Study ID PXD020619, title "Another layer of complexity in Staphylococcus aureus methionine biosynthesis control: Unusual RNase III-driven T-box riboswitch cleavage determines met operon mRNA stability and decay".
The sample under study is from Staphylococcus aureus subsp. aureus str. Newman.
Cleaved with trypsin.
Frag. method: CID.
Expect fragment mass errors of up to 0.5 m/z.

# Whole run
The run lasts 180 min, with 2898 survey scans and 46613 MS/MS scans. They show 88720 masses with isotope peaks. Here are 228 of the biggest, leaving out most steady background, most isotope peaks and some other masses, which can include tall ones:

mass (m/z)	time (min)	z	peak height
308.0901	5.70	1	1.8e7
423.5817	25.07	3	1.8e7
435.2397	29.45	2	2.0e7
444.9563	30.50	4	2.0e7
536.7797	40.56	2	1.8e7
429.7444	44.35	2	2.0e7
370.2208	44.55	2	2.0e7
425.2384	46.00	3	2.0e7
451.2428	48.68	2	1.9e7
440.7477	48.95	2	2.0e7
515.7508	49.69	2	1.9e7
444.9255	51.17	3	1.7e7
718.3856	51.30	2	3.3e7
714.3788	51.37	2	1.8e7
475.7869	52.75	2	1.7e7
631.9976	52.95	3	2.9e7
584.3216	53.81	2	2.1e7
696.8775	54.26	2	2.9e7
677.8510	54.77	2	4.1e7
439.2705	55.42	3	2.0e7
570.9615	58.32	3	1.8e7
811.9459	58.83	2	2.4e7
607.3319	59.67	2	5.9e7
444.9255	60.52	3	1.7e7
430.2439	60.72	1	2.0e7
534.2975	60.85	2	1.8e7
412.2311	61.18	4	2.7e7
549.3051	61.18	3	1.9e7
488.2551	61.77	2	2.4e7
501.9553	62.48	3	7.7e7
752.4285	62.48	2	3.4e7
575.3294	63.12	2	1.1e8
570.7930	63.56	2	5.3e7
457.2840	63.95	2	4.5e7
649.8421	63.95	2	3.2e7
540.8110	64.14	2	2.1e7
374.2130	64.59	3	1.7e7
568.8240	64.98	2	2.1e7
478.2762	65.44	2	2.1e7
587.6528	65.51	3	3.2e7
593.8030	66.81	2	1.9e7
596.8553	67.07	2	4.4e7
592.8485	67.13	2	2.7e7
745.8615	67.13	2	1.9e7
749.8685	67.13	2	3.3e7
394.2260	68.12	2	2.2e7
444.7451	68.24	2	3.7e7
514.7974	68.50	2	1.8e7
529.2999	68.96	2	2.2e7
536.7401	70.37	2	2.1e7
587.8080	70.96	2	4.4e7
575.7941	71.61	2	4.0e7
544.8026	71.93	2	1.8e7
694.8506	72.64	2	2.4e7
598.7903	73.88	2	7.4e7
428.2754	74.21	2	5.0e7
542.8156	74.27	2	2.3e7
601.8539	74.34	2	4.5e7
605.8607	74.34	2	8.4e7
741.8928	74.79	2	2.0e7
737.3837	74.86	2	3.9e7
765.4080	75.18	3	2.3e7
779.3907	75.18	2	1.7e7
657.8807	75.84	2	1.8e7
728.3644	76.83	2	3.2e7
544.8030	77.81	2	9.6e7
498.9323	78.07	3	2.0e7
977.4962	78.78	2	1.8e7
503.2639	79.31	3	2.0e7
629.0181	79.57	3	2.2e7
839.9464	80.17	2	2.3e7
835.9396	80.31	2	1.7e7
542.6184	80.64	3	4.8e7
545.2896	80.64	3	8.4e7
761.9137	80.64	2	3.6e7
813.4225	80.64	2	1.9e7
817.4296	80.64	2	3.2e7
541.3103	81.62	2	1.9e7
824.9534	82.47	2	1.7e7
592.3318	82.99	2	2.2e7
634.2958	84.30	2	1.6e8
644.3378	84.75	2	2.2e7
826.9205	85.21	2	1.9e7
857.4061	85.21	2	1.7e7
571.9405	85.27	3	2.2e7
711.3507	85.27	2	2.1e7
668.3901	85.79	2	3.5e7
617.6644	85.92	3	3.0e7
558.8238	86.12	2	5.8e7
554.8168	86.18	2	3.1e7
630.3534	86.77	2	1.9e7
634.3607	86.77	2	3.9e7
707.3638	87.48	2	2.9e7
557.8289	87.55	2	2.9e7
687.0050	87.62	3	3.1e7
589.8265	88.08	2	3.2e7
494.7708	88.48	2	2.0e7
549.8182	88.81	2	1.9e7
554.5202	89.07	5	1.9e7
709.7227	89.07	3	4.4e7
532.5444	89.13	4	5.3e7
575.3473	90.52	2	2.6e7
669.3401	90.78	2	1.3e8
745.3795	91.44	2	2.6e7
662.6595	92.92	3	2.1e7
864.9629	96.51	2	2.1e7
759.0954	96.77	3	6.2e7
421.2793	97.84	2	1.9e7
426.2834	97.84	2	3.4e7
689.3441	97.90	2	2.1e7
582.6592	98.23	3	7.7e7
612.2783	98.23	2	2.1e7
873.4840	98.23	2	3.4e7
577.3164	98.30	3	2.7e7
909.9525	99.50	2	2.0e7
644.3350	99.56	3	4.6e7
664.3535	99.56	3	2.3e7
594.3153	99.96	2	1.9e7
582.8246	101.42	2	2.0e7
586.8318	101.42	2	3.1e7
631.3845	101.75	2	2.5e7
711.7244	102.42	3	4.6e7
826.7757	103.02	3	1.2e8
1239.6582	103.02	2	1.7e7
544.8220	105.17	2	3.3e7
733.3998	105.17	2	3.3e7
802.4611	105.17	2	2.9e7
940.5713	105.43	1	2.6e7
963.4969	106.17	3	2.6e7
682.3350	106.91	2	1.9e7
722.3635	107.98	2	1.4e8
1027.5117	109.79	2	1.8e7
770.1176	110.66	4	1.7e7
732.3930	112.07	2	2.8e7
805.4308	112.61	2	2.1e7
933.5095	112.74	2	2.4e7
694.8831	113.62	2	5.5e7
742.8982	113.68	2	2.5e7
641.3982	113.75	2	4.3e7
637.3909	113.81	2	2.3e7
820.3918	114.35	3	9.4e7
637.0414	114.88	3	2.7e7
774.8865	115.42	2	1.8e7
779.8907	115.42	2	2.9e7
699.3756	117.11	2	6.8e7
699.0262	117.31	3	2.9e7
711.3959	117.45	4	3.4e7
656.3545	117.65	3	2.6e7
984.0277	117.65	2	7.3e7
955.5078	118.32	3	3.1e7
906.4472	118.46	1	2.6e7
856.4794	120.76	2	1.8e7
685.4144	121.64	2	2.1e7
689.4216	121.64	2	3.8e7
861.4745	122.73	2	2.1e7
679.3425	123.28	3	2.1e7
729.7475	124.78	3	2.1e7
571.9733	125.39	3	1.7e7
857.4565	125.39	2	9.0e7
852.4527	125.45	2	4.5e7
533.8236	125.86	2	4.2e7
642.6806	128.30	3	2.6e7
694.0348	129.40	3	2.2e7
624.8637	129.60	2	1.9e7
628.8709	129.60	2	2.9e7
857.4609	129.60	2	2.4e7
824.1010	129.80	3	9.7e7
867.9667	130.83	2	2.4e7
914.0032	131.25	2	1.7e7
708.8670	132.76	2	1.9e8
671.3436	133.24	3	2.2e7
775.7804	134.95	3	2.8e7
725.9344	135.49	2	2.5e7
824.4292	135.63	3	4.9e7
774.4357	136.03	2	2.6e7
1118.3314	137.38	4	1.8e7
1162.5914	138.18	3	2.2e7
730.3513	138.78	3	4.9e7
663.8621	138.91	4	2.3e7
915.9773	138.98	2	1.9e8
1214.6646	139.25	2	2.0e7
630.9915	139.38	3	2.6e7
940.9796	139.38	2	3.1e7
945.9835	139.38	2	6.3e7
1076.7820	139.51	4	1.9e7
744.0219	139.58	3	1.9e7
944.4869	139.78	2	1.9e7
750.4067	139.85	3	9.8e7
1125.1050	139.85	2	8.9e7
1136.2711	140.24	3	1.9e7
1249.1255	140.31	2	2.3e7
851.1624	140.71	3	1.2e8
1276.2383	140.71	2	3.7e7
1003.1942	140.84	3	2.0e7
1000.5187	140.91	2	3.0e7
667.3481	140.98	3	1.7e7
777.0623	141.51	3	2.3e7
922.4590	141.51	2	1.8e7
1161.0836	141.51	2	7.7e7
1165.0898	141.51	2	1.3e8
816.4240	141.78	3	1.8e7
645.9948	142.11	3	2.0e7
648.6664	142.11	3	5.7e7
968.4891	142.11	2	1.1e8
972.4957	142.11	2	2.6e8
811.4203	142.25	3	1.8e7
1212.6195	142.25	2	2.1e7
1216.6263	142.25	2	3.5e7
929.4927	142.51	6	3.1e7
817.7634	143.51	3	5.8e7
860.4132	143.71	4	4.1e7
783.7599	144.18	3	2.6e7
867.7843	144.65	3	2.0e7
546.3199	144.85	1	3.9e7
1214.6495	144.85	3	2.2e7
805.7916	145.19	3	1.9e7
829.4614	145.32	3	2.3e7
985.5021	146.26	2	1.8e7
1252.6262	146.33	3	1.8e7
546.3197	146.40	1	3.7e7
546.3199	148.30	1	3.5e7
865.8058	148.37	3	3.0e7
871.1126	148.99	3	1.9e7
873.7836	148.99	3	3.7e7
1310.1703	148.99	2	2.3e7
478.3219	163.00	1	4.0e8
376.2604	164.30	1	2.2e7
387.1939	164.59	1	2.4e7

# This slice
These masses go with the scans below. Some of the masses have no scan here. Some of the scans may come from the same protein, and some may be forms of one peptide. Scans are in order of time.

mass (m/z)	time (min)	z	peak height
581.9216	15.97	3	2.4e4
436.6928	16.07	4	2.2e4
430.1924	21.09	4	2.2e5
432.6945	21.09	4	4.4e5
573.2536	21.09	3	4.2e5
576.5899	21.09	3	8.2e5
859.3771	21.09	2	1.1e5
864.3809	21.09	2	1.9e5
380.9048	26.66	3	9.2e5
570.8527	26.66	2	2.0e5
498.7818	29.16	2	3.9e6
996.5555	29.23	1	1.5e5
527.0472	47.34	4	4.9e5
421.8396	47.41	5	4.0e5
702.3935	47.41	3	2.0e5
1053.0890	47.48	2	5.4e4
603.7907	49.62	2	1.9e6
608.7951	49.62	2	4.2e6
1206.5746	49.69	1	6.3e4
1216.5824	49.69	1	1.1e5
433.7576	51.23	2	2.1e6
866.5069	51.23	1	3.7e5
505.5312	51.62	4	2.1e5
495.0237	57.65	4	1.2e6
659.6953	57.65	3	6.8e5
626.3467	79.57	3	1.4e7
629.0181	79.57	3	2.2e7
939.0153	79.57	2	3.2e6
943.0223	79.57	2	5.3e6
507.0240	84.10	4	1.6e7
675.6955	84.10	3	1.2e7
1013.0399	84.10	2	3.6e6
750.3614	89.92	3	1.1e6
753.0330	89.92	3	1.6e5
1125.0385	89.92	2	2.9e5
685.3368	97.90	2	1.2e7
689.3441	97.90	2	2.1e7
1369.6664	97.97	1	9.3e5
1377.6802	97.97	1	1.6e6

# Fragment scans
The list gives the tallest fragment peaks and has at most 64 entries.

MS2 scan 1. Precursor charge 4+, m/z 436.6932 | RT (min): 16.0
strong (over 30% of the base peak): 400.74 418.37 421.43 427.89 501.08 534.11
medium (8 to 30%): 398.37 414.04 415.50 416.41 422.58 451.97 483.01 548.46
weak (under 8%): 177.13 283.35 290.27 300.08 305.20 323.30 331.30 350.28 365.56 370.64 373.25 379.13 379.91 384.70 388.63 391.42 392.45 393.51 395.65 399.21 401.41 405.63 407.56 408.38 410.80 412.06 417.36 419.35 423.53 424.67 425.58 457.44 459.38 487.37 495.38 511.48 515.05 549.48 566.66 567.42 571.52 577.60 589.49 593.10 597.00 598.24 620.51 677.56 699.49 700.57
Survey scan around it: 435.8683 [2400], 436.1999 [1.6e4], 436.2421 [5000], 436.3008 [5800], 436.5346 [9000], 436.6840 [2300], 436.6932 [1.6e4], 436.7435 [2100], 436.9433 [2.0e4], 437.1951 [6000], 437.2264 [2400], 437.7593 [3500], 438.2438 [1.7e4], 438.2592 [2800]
Interpreted peaks: 427.89 y4, 414.04 y12^3, 451.97 y13^3, 501.08 y14^3, 534.11 y15^3, 416.41 b8^2
Possible peptides:
  GSVM(+15.99)NPNDHPHGGGEGR(+10.01) (95%)

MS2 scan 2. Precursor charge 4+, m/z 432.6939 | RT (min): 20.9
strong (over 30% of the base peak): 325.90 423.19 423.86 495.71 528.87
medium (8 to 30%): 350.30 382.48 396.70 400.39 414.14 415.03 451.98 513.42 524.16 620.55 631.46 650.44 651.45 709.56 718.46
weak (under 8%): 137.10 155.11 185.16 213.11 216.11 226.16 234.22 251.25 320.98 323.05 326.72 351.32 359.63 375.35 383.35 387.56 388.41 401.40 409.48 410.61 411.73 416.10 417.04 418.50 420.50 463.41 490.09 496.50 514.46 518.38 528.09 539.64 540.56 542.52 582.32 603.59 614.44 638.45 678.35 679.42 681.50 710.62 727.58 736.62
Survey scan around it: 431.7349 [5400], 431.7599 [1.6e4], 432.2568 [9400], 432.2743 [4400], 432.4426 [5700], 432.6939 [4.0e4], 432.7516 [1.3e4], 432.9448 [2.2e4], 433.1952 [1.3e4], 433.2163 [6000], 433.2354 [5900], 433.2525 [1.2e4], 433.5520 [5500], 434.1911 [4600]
Relative to scan 1, the neutral mass is about 16.00 Da lighter. Shared peaks include scan 1's y12^3 and y13^3. Shifted by that mass, divided by the ion's charge: scan 1's y14^3 to 495.71, y15^3 to 528.87.
Interpreted peaks: 185.16 y1, 620.55 y12^2, 414.14 y12^3, 451.98 y13^3, 495.71 y14^3, 528.87 y15^3, 524.16 y6-H2O, 226.16 b3-H2O, 216.11 a3
Possible peptides:
  GSVMNPNDHPHGGGEGR(+10.01) (99%)

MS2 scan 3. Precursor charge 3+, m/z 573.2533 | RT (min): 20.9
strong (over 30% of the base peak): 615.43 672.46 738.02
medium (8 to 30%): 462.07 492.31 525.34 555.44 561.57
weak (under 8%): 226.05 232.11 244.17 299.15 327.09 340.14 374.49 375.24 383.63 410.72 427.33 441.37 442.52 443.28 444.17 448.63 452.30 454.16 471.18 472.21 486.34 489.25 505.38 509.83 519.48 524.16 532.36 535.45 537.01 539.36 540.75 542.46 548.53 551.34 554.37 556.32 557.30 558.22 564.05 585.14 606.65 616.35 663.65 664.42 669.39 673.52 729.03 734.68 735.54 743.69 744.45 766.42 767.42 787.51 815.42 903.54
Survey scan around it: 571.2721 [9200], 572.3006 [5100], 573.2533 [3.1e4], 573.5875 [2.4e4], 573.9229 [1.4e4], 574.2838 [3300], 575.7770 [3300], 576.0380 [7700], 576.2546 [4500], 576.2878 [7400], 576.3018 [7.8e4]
Interpreted peaks: 232.11 y2, 532.36 y6, 766.42 y8, 383.63 y8^2, 903.54 y9, 452.30 y9^2, 509.83 y10^2, 615.43 y12^2, 672.46 y13^2, 738.02 y14^2, 492.31 y14^3, 787.51 y15^2, 375.24 b4, 226.05 b3-H2O, 471.18 b5-H2O, 472.21 b5-NH3, 525.34 b10^2 or y15^3, 767.42 y8 13C
Possible peptides:
  GSVMNPNDHPHGGGEGR (99%)

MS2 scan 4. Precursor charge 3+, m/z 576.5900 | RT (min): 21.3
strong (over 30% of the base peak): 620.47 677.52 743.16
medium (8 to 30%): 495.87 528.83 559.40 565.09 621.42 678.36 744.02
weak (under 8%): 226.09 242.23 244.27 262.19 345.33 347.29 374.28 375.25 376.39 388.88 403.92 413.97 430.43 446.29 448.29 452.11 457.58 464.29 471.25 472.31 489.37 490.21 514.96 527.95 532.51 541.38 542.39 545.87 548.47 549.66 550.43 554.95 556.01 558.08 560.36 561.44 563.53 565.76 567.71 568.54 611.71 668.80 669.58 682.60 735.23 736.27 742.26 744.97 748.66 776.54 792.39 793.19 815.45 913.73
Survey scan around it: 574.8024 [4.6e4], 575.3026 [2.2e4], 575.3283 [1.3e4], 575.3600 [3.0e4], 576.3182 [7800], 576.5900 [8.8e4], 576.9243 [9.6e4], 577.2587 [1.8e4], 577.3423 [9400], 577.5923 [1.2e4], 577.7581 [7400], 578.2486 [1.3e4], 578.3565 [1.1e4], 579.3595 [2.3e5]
Same neutral mass as scan 2, in a different charge state and at about the same time. Recurring here: that scan's y12^2, y14^3 and y15^3.
Interpreted peaks: 242.23 y2, 542.39 y6, 388.88 y8^2, 514.96 y10^2, 620.47 y12^2, 677.52 y13^2, 743.16 y14^2, 495.87 y14^3, 792.39 y15^2, 528.83 y15^3, 375.25 b4, 815.45 b8, 226.09 b3-H2O
Possible peptides:
  GSVMNPNDHPHGGGEGR(+10.01) (99%)

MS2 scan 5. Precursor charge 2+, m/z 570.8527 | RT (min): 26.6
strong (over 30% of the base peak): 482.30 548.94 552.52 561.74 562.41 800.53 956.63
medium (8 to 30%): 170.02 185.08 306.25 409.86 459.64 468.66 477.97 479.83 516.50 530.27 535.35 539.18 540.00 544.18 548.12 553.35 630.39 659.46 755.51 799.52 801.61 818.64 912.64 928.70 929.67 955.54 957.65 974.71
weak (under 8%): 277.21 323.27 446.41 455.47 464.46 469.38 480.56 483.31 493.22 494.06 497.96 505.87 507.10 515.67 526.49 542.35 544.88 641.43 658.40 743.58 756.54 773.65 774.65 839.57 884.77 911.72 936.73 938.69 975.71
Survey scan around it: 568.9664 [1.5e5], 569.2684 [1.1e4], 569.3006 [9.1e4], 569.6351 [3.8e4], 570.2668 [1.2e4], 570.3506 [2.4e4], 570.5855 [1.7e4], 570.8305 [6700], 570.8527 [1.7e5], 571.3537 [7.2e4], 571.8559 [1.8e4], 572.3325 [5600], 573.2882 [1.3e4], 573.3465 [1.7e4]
Interpreted peaks: 185.08 y1, 482.30 y4, 818.64 y7, 409.86 y7^2, 477.97 y8^2, 323.27 b2, 493.22 b4, 659.46 b5, 956.63 b8, 630.39 y5-H2O, 743.58 y6-H2O, 936.73 y8-H2O, 306.25 b2-NH3, 641.43 b5-H2O, 839.57 b7-H2O, 938.69 b8-H2O, 561.74 p-H2O^2, 483.31 y4 13C, 957.65 b8 13C
Possible peptides:
  WK(+8.01)GIR(+10.01)PTVR(+10.01) (99%)

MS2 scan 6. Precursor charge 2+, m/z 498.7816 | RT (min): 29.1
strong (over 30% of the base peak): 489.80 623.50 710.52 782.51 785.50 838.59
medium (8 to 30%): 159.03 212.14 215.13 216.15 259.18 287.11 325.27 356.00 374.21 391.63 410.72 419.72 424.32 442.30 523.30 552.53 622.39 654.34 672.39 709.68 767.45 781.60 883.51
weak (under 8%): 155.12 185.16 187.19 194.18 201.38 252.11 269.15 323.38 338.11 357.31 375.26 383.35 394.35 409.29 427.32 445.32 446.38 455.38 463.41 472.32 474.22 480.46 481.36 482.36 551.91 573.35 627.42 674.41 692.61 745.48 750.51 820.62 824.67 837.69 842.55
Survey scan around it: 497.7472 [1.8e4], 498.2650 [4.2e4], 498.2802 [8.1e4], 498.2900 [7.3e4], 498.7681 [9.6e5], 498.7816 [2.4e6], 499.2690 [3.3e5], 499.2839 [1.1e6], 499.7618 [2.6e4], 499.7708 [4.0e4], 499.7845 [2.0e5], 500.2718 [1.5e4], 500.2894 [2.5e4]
Interpreted peaks: 155.12 y1, 212.14 y2, 325.27 y3, 424.32 y4, 552.53 y5, 623.50 y6, 710.52 y7, 356.00 y7^2, 781.60 y8, 391.63 y8^2, 838.59 y9, 419.72 y9^2, 455.38 y10^2, 159.03 b2, 216.15 b3, 287.11 b4, 374.21 b5, 445.32 b6, 573.35 b7, 672.39 b8, 785.50 b9, 842.55 b10, 194.18 y2-H2O, 692.61 y7-H2O, 820.62 y9-H2O, 269.15 b4-H2O, 427.32 b6-H2O, 654.34 b8-H2O, 767.45 b9-H2O, 259.18 a4, 489.80 p-H2O^2, 375.26 b5 13C
Possible peptides:
  SAGASAQVLGK(+8.01) (99%)

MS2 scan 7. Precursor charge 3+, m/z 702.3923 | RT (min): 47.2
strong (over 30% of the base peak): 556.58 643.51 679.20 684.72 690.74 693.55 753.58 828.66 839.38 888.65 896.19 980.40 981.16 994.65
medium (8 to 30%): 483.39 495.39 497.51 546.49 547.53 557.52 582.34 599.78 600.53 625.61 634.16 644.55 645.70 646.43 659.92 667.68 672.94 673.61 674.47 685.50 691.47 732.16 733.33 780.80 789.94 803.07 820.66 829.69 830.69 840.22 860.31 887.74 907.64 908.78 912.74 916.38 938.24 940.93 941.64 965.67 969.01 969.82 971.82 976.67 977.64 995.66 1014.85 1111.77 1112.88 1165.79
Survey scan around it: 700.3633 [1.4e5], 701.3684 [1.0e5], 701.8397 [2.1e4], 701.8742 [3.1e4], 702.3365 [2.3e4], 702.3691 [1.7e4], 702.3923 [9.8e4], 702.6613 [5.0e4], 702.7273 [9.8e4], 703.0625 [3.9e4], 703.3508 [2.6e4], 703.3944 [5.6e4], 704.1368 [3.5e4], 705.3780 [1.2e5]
Interpreted peaks: 546.49 y5, 643.51 y6, 828.66 y8, 1014.85 y9, 1111.77 y10, 556.58 y10^2, 912.74 y17^2, 679.20 y19^3, 495.39 b5, 907.64 b9, 994.65 b10, 732.16 b14^2, 780.80 b15^2, 887.74 b17^2, 916.38 b18^2, 980.40 b19^2, 644.55 y6 13C, 829.69 y8 13C, 908.78 b9 13C, 995.66 b10 13C, 1112.88 y10 13C
Possible peptides:
  APIGRPSPMSPWGKPTLGKK (99%)

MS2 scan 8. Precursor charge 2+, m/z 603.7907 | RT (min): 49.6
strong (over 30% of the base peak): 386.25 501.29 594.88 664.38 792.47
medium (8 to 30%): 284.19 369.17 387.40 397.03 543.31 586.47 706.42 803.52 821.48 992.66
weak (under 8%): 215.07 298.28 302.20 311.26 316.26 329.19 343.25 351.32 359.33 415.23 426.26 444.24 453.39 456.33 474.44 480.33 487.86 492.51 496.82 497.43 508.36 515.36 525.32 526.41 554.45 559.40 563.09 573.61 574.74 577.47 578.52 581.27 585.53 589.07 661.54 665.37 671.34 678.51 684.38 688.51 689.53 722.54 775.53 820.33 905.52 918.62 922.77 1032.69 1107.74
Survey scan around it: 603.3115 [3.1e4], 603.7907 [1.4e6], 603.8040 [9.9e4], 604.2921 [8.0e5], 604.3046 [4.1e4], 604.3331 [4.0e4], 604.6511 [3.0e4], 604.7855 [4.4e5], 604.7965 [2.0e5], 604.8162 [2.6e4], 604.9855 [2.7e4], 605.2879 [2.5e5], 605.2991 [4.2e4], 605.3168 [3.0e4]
Interpreted peaks: 386.25 y3, 501.29 y4, 664.38 y5, 792.47 y6, 397.03 y6^2, 905.52 y7, 992.66 y8, 496.82 y8^2, 554.45 y9^2, 215.07 b2, 302.20 b3, 415.23 b4, 543.31 b5, 706.42 b6, 821.48 b7, 369.17 y3-NH3, 775.53 y6-NH3, 444.24 y7-H2O^2, 487.86 y8-H2O^2, 284.19 b3-H2O, 525.32 b5-H2O, 688.51 b6-H2O, 803.52 b7-H2O, 515.36 a5, 594.88 p-H2O^2, 387.40 y3 13C, 665.37 y5 13C, 689.53 b6-H2O 13C
Possible peptides:
  VDSIQYDPNR (99%)

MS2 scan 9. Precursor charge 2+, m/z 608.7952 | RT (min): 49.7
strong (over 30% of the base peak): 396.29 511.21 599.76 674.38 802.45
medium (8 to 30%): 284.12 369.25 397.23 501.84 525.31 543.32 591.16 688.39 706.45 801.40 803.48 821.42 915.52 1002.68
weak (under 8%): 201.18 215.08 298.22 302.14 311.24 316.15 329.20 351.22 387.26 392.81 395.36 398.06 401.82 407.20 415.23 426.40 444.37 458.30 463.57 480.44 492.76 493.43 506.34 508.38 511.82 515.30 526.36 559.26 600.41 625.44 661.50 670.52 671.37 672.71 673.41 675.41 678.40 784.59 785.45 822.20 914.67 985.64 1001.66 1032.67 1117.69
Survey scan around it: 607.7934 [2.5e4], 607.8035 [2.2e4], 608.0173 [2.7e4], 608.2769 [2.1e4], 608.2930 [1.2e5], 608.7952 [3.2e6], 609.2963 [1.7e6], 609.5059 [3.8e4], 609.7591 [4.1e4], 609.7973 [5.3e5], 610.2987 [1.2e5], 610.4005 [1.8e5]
Relative to scan 8, this peptide measures about 10.01 Da heavier. The peaks in common include scan 8's b2, b3, b4, b5, b6 and b7. Shifted by that mass, divided by the ion's charge: that scan's y3 to 396.29, y4 to 511.21, y5 to 674.38, y6 to 802.45, y6^2 to 401.82.
Interpreted peaks: 396.29 y3, 511.21 y4, 674.38 y5, 802.45 y6, 401.82 y6^2, 915.52 y7, 1002.68 y8, 501.84 y8^2, 1117.69 y9, 559.26 y9^2, 215.08 b2, 302.14 b3, 415.23 b4, 543.32 b5, 706.45 b6, 821.42 b7, 1032.67 b9, 785.45 y6-NH3, 392.81 y6-H2O^2, 492.76 y8-H2O^2, 284.12 b3-H2O, 525.31 b5-H2O, 688.39 b6-H2O, 387.26 a4, 678.40 a6, 599.76 p-H2O^2, 675.41 y5 13C, 803.48 y6 13C
Possible peptides:
  VDSIQYDPNR(+10.01) (99%)

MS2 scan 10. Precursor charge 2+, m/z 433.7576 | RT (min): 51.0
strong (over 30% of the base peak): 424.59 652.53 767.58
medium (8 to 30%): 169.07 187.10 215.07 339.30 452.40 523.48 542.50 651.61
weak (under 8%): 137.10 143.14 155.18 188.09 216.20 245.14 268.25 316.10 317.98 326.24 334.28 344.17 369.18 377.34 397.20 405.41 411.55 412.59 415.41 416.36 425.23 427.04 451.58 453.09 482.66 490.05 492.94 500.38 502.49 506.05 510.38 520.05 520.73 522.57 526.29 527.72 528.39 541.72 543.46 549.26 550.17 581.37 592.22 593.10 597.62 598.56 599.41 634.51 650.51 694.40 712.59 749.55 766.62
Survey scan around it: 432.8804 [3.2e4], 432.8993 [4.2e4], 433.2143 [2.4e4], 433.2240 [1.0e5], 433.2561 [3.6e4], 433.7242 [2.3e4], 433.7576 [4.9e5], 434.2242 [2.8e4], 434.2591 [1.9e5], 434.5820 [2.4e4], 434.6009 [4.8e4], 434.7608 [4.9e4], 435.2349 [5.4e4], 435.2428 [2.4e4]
Interpreted peaks: 155.18 y1, 268.25 y2, 339.30 y3, 452.40 y4, 523.48 y5, 652.53 y6, 767.58 y7, 215.07 b2, 344.17 b3, 415.41 b4, 528.39 b5, 599.41 b6, 712.59 b7, 749.55 y7-H2O, 397.20 b4-H2O, 510.38 b5-H2O, 187.10 a2, 424.59 p-H2O^2, 416.36 b4 13C
Possible peptides:
  VDEALALK(+8.01) (99%)

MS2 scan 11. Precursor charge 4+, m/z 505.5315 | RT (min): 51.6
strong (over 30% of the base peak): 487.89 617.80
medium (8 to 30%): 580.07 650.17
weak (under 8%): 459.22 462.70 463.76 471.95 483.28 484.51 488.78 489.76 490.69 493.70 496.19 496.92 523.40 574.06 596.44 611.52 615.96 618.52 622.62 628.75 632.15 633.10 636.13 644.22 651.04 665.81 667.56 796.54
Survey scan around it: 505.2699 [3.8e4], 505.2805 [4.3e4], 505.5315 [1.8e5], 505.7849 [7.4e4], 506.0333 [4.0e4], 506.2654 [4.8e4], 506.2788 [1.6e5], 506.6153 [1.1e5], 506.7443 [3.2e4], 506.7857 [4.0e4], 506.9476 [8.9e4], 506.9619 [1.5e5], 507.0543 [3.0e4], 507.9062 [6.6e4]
Interpreted peaks: none
Possible peptides: unidentified

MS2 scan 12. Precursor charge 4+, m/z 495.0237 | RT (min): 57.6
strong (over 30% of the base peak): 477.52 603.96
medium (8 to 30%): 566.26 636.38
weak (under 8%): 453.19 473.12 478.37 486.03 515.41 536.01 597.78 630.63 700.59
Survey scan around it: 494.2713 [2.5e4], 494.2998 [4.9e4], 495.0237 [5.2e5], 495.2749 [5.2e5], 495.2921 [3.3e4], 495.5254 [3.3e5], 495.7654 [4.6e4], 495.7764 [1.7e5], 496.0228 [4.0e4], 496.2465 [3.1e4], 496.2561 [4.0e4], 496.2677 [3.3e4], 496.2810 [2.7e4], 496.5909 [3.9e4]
Interpreted peaks: 566.26 y16^3, 603.96 y17^3, 636.38 y18^3
Possible peptides:
  APIGRPSPMSPWGKPTLGK (90%)

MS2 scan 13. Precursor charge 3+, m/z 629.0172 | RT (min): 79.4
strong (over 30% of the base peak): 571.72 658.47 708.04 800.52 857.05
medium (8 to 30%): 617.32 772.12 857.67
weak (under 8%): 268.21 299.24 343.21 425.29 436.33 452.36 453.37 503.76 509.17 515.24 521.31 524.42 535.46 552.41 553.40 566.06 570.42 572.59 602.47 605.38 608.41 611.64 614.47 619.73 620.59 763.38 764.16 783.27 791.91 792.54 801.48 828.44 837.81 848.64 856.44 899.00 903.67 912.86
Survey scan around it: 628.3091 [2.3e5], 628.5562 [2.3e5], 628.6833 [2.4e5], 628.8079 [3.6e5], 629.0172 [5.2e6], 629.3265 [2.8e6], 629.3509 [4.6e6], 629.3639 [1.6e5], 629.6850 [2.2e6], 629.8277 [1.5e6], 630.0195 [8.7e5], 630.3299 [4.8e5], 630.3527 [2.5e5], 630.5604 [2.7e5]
Interpreted peaks: 658.47 y12^2, 708.04 y13^2, 772.12 y14^2, 515.24 y14^3, 800.52 y15^2, 857.05 y16^2, 571.72 y16^3, 570.42 b6, 268.21 b3-H2O, 552.41 b6-H2O, 553.40 b6-H2O 13C
Possible peptides:
  ATIGQVGNLQHELVNVGK(+8.01) (99%)

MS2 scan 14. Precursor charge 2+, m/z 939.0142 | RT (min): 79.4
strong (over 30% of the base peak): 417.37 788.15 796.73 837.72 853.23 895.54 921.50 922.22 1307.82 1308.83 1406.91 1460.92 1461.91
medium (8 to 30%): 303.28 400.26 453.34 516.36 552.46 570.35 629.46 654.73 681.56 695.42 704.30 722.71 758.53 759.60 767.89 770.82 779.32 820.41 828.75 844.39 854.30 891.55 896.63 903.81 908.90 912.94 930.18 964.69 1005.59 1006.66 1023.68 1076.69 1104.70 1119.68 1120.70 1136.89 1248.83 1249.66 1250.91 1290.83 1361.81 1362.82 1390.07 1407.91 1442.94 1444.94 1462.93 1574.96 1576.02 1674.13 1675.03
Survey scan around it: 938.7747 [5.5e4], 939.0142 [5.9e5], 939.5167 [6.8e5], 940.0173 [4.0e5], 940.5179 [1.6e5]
Against scan 13, this peptide measures about 8.02 Da lighter. The peaks in common include scan 13's b6. Moved by the same mass, divided by the ion's charge: scan 13's y12^2 to 654.73, y13^2 to 704.30, y15^2 to 796.73, y16^2 to 853.23.
Interpreted peaks: 303.28 y3, 417.37 y4, 516.36 y5, 629.46 y6, 758.53 y7, 895.54 y8, 1023.68 y9, 1136.89 y10, 1250.91 y11, 1307.82 y12, 654.73 y12^2, 1406.91 y13, 704.30 y13^2, 796.73 y15^2, 853.23 y16^2, 903.81 y17^2, 570.35 b6, 1119.68 b11, 1248.83 b12, 1361.81 b13, 681.56 b13^2, 1460.92 b14, 1574.96 b15, 788.15 b15^2, 1674.13 b16, 837.72 b16^2, 400.26 y4-NH3, 1006.66 y9-NH3, 1290.83 y12-NH3, 453.34 b5-H2O, 552.46 b6-H2O, 964.69 b10-H2O, 1442.94 b14-H2O, 930.18 p-H2O^2, 896.63 y8 13C, 1120.70 b11 13C, 1249.66 b12 13C, 1308.83 y12 13C, 1362.82 b13 13C, 1407.91 y13 13C, 1461.91 b14 13C, 1576.02 b15 13C, 1675.03 b16 13C
Possible peptides:
  ATIGQVGNLQHELVNVGK (99%)

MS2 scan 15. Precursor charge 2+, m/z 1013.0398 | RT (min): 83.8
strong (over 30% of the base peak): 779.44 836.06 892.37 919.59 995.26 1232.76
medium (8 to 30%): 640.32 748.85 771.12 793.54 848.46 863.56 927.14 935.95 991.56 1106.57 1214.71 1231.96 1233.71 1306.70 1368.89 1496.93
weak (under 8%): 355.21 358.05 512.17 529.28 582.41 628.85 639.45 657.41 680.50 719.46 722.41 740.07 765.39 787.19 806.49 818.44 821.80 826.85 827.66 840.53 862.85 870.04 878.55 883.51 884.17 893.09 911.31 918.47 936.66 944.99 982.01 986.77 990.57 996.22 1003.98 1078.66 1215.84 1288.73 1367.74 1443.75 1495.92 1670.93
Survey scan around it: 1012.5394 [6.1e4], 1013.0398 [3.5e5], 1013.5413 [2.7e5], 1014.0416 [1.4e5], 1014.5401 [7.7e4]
Interpreted peaks: 355.21 y3, 582.41 y5, 719.46 y6, 818.44 y7, 919.59 y8, 1232.76 y11, 1368.89 y12, 1496.93 y14, 748.85 y14^2, 806.49 y15^2, 863.56 y16^2, 529.28 b4, 657.41 b6, 793.54 b7, 991.56 b9, 1106.57 b10, 1306.70 b12, 1443.75 b13, 722.41 b13^2, 779.44 b14^2, 1670.93 b15, 836.06 b15^2, 892.37 b16^2, 935.95 b17^2, 1214.71 y11-H2O, 512.17 b4-NH3, 639.45 b6-H2O, 640.32 b6-NH3, 1288.73 b12-H2O, 927.14 b17-H2O^2, 765.39 a7, 1078.66 a10, 1215.84 y11-H2O 13C, 1233.71 y11 13C
Possible peptides:
  WLNDGAK(+8.01)PTDTVHNILSK(+8.01) (99%)

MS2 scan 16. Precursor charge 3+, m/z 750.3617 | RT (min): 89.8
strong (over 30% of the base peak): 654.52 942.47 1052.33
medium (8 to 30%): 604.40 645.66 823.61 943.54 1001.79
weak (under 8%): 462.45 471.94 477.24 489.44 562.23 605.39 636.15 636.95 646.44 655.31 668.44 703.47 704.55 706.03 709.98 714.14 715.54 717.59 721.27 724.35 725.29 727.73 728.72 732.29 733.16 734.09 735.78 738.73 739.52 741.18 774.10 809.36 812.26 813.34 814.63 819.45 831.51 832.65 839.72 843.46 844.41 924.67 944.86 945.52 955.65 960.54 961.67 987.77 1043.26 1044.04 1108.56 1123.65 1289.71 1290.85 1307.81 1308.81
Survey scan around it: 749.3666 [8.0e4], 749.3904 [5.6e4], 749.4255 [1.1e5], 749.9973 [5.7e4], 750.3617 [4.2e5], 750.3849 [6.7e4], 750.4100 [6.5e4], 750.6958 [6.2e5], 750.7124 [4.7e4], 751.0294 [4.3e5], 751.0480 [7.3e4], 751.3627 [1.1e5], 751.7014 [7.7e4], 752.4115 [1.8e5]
Interpreted peaks: 489.44 y4, 604.40 y5, 703.47 y6, 831.51 y7, 960.54 y8, 1123.65 y9, 1307.81 y11, 654.52 y11^2, 843.46 b7, 709.98 b12^2, 774.10 b13^2, 823.61 b14^2, 1001.79 b17^2, 1052.33 b18^2, 645.66 b11^2 or y11-H2O^2, 942.47 b8 or y16^2, 704.55 y6 13C, 832.65 y7 13C, 844.41 b7 13C, 961.67 y8 13C, 1308.81 y11 13C
Possible peptides:
  DIHYQEGVPSYEQVDQLTK (99%)

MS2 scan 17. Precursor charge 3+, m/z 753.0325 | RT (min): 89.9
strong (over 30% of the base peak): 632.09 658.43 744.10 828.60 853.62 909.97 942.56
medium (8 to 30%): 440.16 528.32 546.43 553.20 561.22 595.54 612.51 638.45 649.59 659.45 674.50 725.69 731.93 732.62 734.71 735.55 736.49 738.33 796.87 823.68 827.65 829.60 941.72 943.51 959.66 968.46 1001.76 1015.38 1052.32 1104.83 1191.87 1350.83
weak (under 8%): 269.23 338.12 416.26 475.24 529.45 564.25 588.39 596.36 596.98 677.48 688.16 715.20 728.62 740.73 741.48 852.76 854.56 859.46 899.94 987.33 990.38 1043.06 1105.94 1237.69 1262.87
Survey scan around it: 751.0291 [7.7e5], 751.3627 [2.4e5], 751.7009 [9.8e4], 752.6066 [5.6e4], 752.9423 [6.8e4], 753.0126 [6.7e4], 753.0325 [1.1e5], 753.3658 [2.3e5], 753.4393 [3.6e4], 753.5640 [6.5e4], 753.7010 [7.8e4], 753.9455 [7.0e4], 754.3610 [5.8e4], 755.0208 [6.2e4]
Compared with scan 16, the neutral mass is about 8.01 Da heavier. Recurring here: scan 16's b14^2, b17^2 and b18^2. Moved by the same mass, divided by the ion's charge: scan 16's y5 to 612.51, y8 to 968.46, y11^2 to 658.43.
Interpreted peaks: 612.51 y5, 968.46 y8, 658.43 y11^2, 1015.38 y17^2, 942.56 b8, 823.68 b14^2, 1001.76 b17^2, 1052.32 b18^2, 1043.06 b18-H2O^2, 338.12 a3, 943.51 b8 13C
Possible peptides:
  DIHYQEGVPSYEQVDQLTK(+8.01) (98%)

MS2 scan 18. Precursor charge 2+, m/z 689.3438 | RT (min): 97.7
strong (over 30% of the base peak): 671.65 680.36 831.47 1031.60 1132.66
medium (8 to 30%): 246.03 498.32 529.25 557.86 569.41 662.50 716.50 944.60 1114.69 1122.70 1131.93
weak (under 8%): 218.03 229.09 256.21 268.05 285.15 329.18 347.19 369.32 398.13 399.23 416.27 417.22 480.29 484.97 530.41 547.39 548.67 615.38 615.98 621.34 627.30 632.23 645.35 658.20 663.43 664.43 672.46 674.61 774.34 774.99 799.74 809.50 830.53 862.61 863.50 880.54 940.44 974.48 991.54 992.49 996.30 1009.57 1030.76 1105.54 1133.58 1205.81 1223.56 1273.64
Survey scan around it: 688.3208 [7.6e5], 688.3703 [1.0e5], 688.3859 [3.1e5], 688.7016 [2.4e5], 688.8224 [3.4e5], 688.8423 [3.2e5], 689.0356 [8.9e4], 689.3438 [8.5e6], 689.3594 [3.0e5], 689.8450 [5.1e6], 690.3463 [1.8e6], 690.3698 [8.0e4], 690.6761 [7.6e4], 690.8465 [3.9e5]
Interpreted peaks: 256.21 y2, 369.32 y3, 498.32 y4, 569.41 y5, 716.50 y6, 831.47 y7, 944.60 y8, 1031.60 y9, 1132.66 y10, 246.03 b2, 347.19 b3, 547.39 b5, 662.50 b6, 809.50 b7, 880.54 b8, 1009.57 b9, 1122.70 b10, 1223.56 b11, 480.29 y4-H2O, 1114.69 y10-H2O, 557.86 y10-H2O^2, 229.09 b2-NH3, 329.18 b3-H2O, 529.25 b5-H2O, 645.35 b6-NH3, 991.54 b9-H2O, 1105.54 b10-NH3, 680.36 p-H2O^2, 663.43 b6 13C, 1133.58 y10 13C
Possible peptides:
  NMTSLDFAEITK(+8.01) (99%)

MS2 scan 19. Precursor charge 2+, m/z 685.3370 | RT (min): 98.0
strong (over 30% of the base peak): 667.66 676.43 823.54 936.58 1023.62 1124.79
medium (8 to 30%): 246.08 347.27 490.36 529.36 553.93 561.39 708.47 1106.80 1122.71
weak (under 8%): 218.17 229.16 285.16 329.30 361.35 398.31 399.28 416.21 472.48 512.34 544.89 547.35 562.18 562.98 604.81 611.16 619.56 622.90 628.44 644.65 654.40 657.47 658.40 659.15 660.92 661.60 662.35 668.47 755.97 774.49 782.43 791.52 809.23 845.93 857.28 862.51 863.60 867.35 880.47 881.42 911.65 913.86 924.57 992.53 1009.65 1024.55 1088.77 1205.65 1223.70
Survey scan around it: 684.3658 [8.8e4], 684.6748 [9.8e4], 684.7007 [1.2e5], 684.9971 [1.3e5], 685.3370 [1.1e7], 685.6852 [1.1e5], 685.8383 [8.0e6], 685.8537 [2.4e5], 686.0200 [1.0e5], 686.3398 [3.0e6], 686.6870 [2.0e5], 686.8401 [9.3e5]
Relative to scan 18, this peptide measures about 8.01 Da lighter. Shared peaks include scan 18's b2, b3, b5, b6, b8, b9, b10 and b11. Shifted by that mass: scan 18's y3 to 361.35, y4 to 490.36, y5 to 561.39, y6 to 708.47, y7 to 823.54.
Interpreted peaks: 361.35 y3, 490.36 y4, 561.39 y5, 708.47 y6, 823.54 y7, 936.58 y8, 1023.62 y9, 512.34 y9^2, 1124.79 y10, 562.98 y10^2, 628.44 y11^2, 246.08 b2, 347.27 b3, 547.35 b5, 662.35 b6, 880.47 b8, 1009.65 b9, 1122.71 b10, 1223.70 b11, 553.93 y10-H2O^2, 229.16 b2-NH3, 329.30 b3-H2O, 416.21 b4-H2O, 529.36 b5-H2O, 862.51 b8-H2O, 992.53 b9-NH3, 1205.65 b11-H2O, 218.17 a2, 676.43 p-H2O^2, 881.42 b8 13C, 1024.55 y9 13C
Possible peptides:
  NMTSLDFAEITK (99%)

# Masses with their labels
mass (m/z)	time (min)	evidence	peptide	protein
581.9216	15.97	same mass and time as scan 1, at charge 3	GSVM(+15.99)NPNDHPHGGGEGR(+10.01)	rplB
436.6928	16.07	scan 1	GSVM(+15.99)NPNDHPHGGGEGR(+10.01)	rplB
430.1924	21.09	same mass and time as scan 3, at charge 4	GSVMNPNDHPHGGGEGR	rplB
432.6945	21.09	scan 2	GSVMNPNDHPHGGGEGR(+10.01)	rplB
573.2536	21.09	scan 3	GSVMNPNDHPHGGGEGR	rplB
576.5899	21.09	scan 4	GSVMNPNDHPHGGGEGR(+10.01)	rplB
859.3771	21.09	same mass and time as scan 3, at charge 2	GSVMNPNDHPHGGGEGR	rplB
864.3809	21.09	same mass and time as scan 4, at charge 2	GSVMNPNDHPHGGGEGR(+10.01)	rplB
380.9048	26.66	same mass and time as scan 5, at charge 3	WK(+8.01)GIR(+10.01)PTVR(+10.01)	rplB
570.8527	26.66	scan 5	WK(+8.01)GIR(+10.01)PTVR(+10.01)	rplB
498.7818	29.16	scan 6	SAGASAQVLGK(+8.01)	rplB
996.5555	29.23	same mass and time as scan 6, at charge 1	SAGASAQVLGK(+8.01)	rplB
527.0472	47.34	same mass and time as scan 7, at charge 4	APIGRPSPMSPWGKPTLGKK	rplB
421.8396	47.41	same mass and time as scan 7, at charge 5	APIGRPSPMSPWGKPTLGKK	rplB
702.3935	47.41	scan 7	APIGRPSPMSPWGKPTLGKK	rplB
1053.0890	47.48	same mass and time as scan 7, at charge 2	APIGRPSPMSPWGKPTLGKK	rplB
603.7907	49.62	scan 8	VDSIQYDPNR	rplB
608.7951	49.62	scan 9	VDSIQYDPNR(+10.01)	rplB
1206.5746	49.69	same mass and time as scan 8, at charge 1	VDSIQYDPNR	rplB
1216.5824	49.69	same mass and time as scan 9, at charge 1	VDSIQYDPNR(+10.01)	rplB
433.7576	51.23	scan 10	VDEALALK(+8.01)	rpsP
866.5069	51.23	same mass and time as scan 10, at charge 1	VDEALALK(+8.01)	rpsP
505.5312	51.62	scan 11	unassigned	-
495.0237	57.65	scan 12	APIGRPSPMSPWGKPTLGK	rplB
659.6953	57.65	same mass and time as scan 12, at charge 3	APIGRPSPMSPWGKPTLGK	rplB
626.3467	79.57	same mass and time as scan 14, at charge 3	ATIGQVGNLQHELVNVGK	rplB
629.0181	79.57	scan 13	ATIGQVGNLQHELVNVGK(+8.01)	rplB
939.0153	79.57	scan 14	ATIGQVGNLQHELVNVGK	rplB
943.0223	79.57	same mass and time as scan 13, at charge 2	ATIGQVGNLQHELVNVGK(+8.01)	rplB
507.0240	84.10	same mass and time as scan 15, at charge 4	WLNDGAK(+8.01)PTDTVHNILSK(+8.01)	rpsP
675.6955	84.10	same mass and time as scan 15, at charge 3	WLNDGAK(+8.01)PTDTVHNILSK(+8.01)	rpsP
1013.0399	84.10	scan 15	WLNDGAK(+8.01)PTDTVHNILSK(+8.01)	rpsP
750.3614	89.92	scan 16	DIHYQEGVPSYEQVDQLTK	sspB
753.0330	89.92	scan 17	DIHYQEGVPSYEQVDQLTK(+8.01)	sspB
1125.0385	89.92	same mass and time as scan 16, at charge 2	DIHYQEGVPSYEQVDQLTK	sspB
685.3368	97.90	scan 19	NMTSLDFAEITK	rplB
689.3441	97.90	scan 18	NMTSLDFAEITK(+8.01)	rplB
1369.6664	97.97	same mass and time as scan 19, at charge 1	NMTSLDFAEITK	rplB
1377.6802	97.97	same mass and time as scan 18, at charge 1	NMTSLDFAEITK(+8.01)	rplB

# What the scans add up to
- Scans 1, 2, 3, 4, 5, 6, 7, 8, 9, 12, 13, 14, 18 and 19: 8 peptides of Large ribosomal subunit protein uL2 (rplB, A6QJ89). These scans cover residues 15-26, 78-87, 157-167, 190-207 and 213-258 of its 277 residues.
- Scans 10 and 15: 2 peptides of Small ribosomal subunit protein bS16 (rpsP, A6QGD8). These scans cover residues 52-77 of its 91 residues.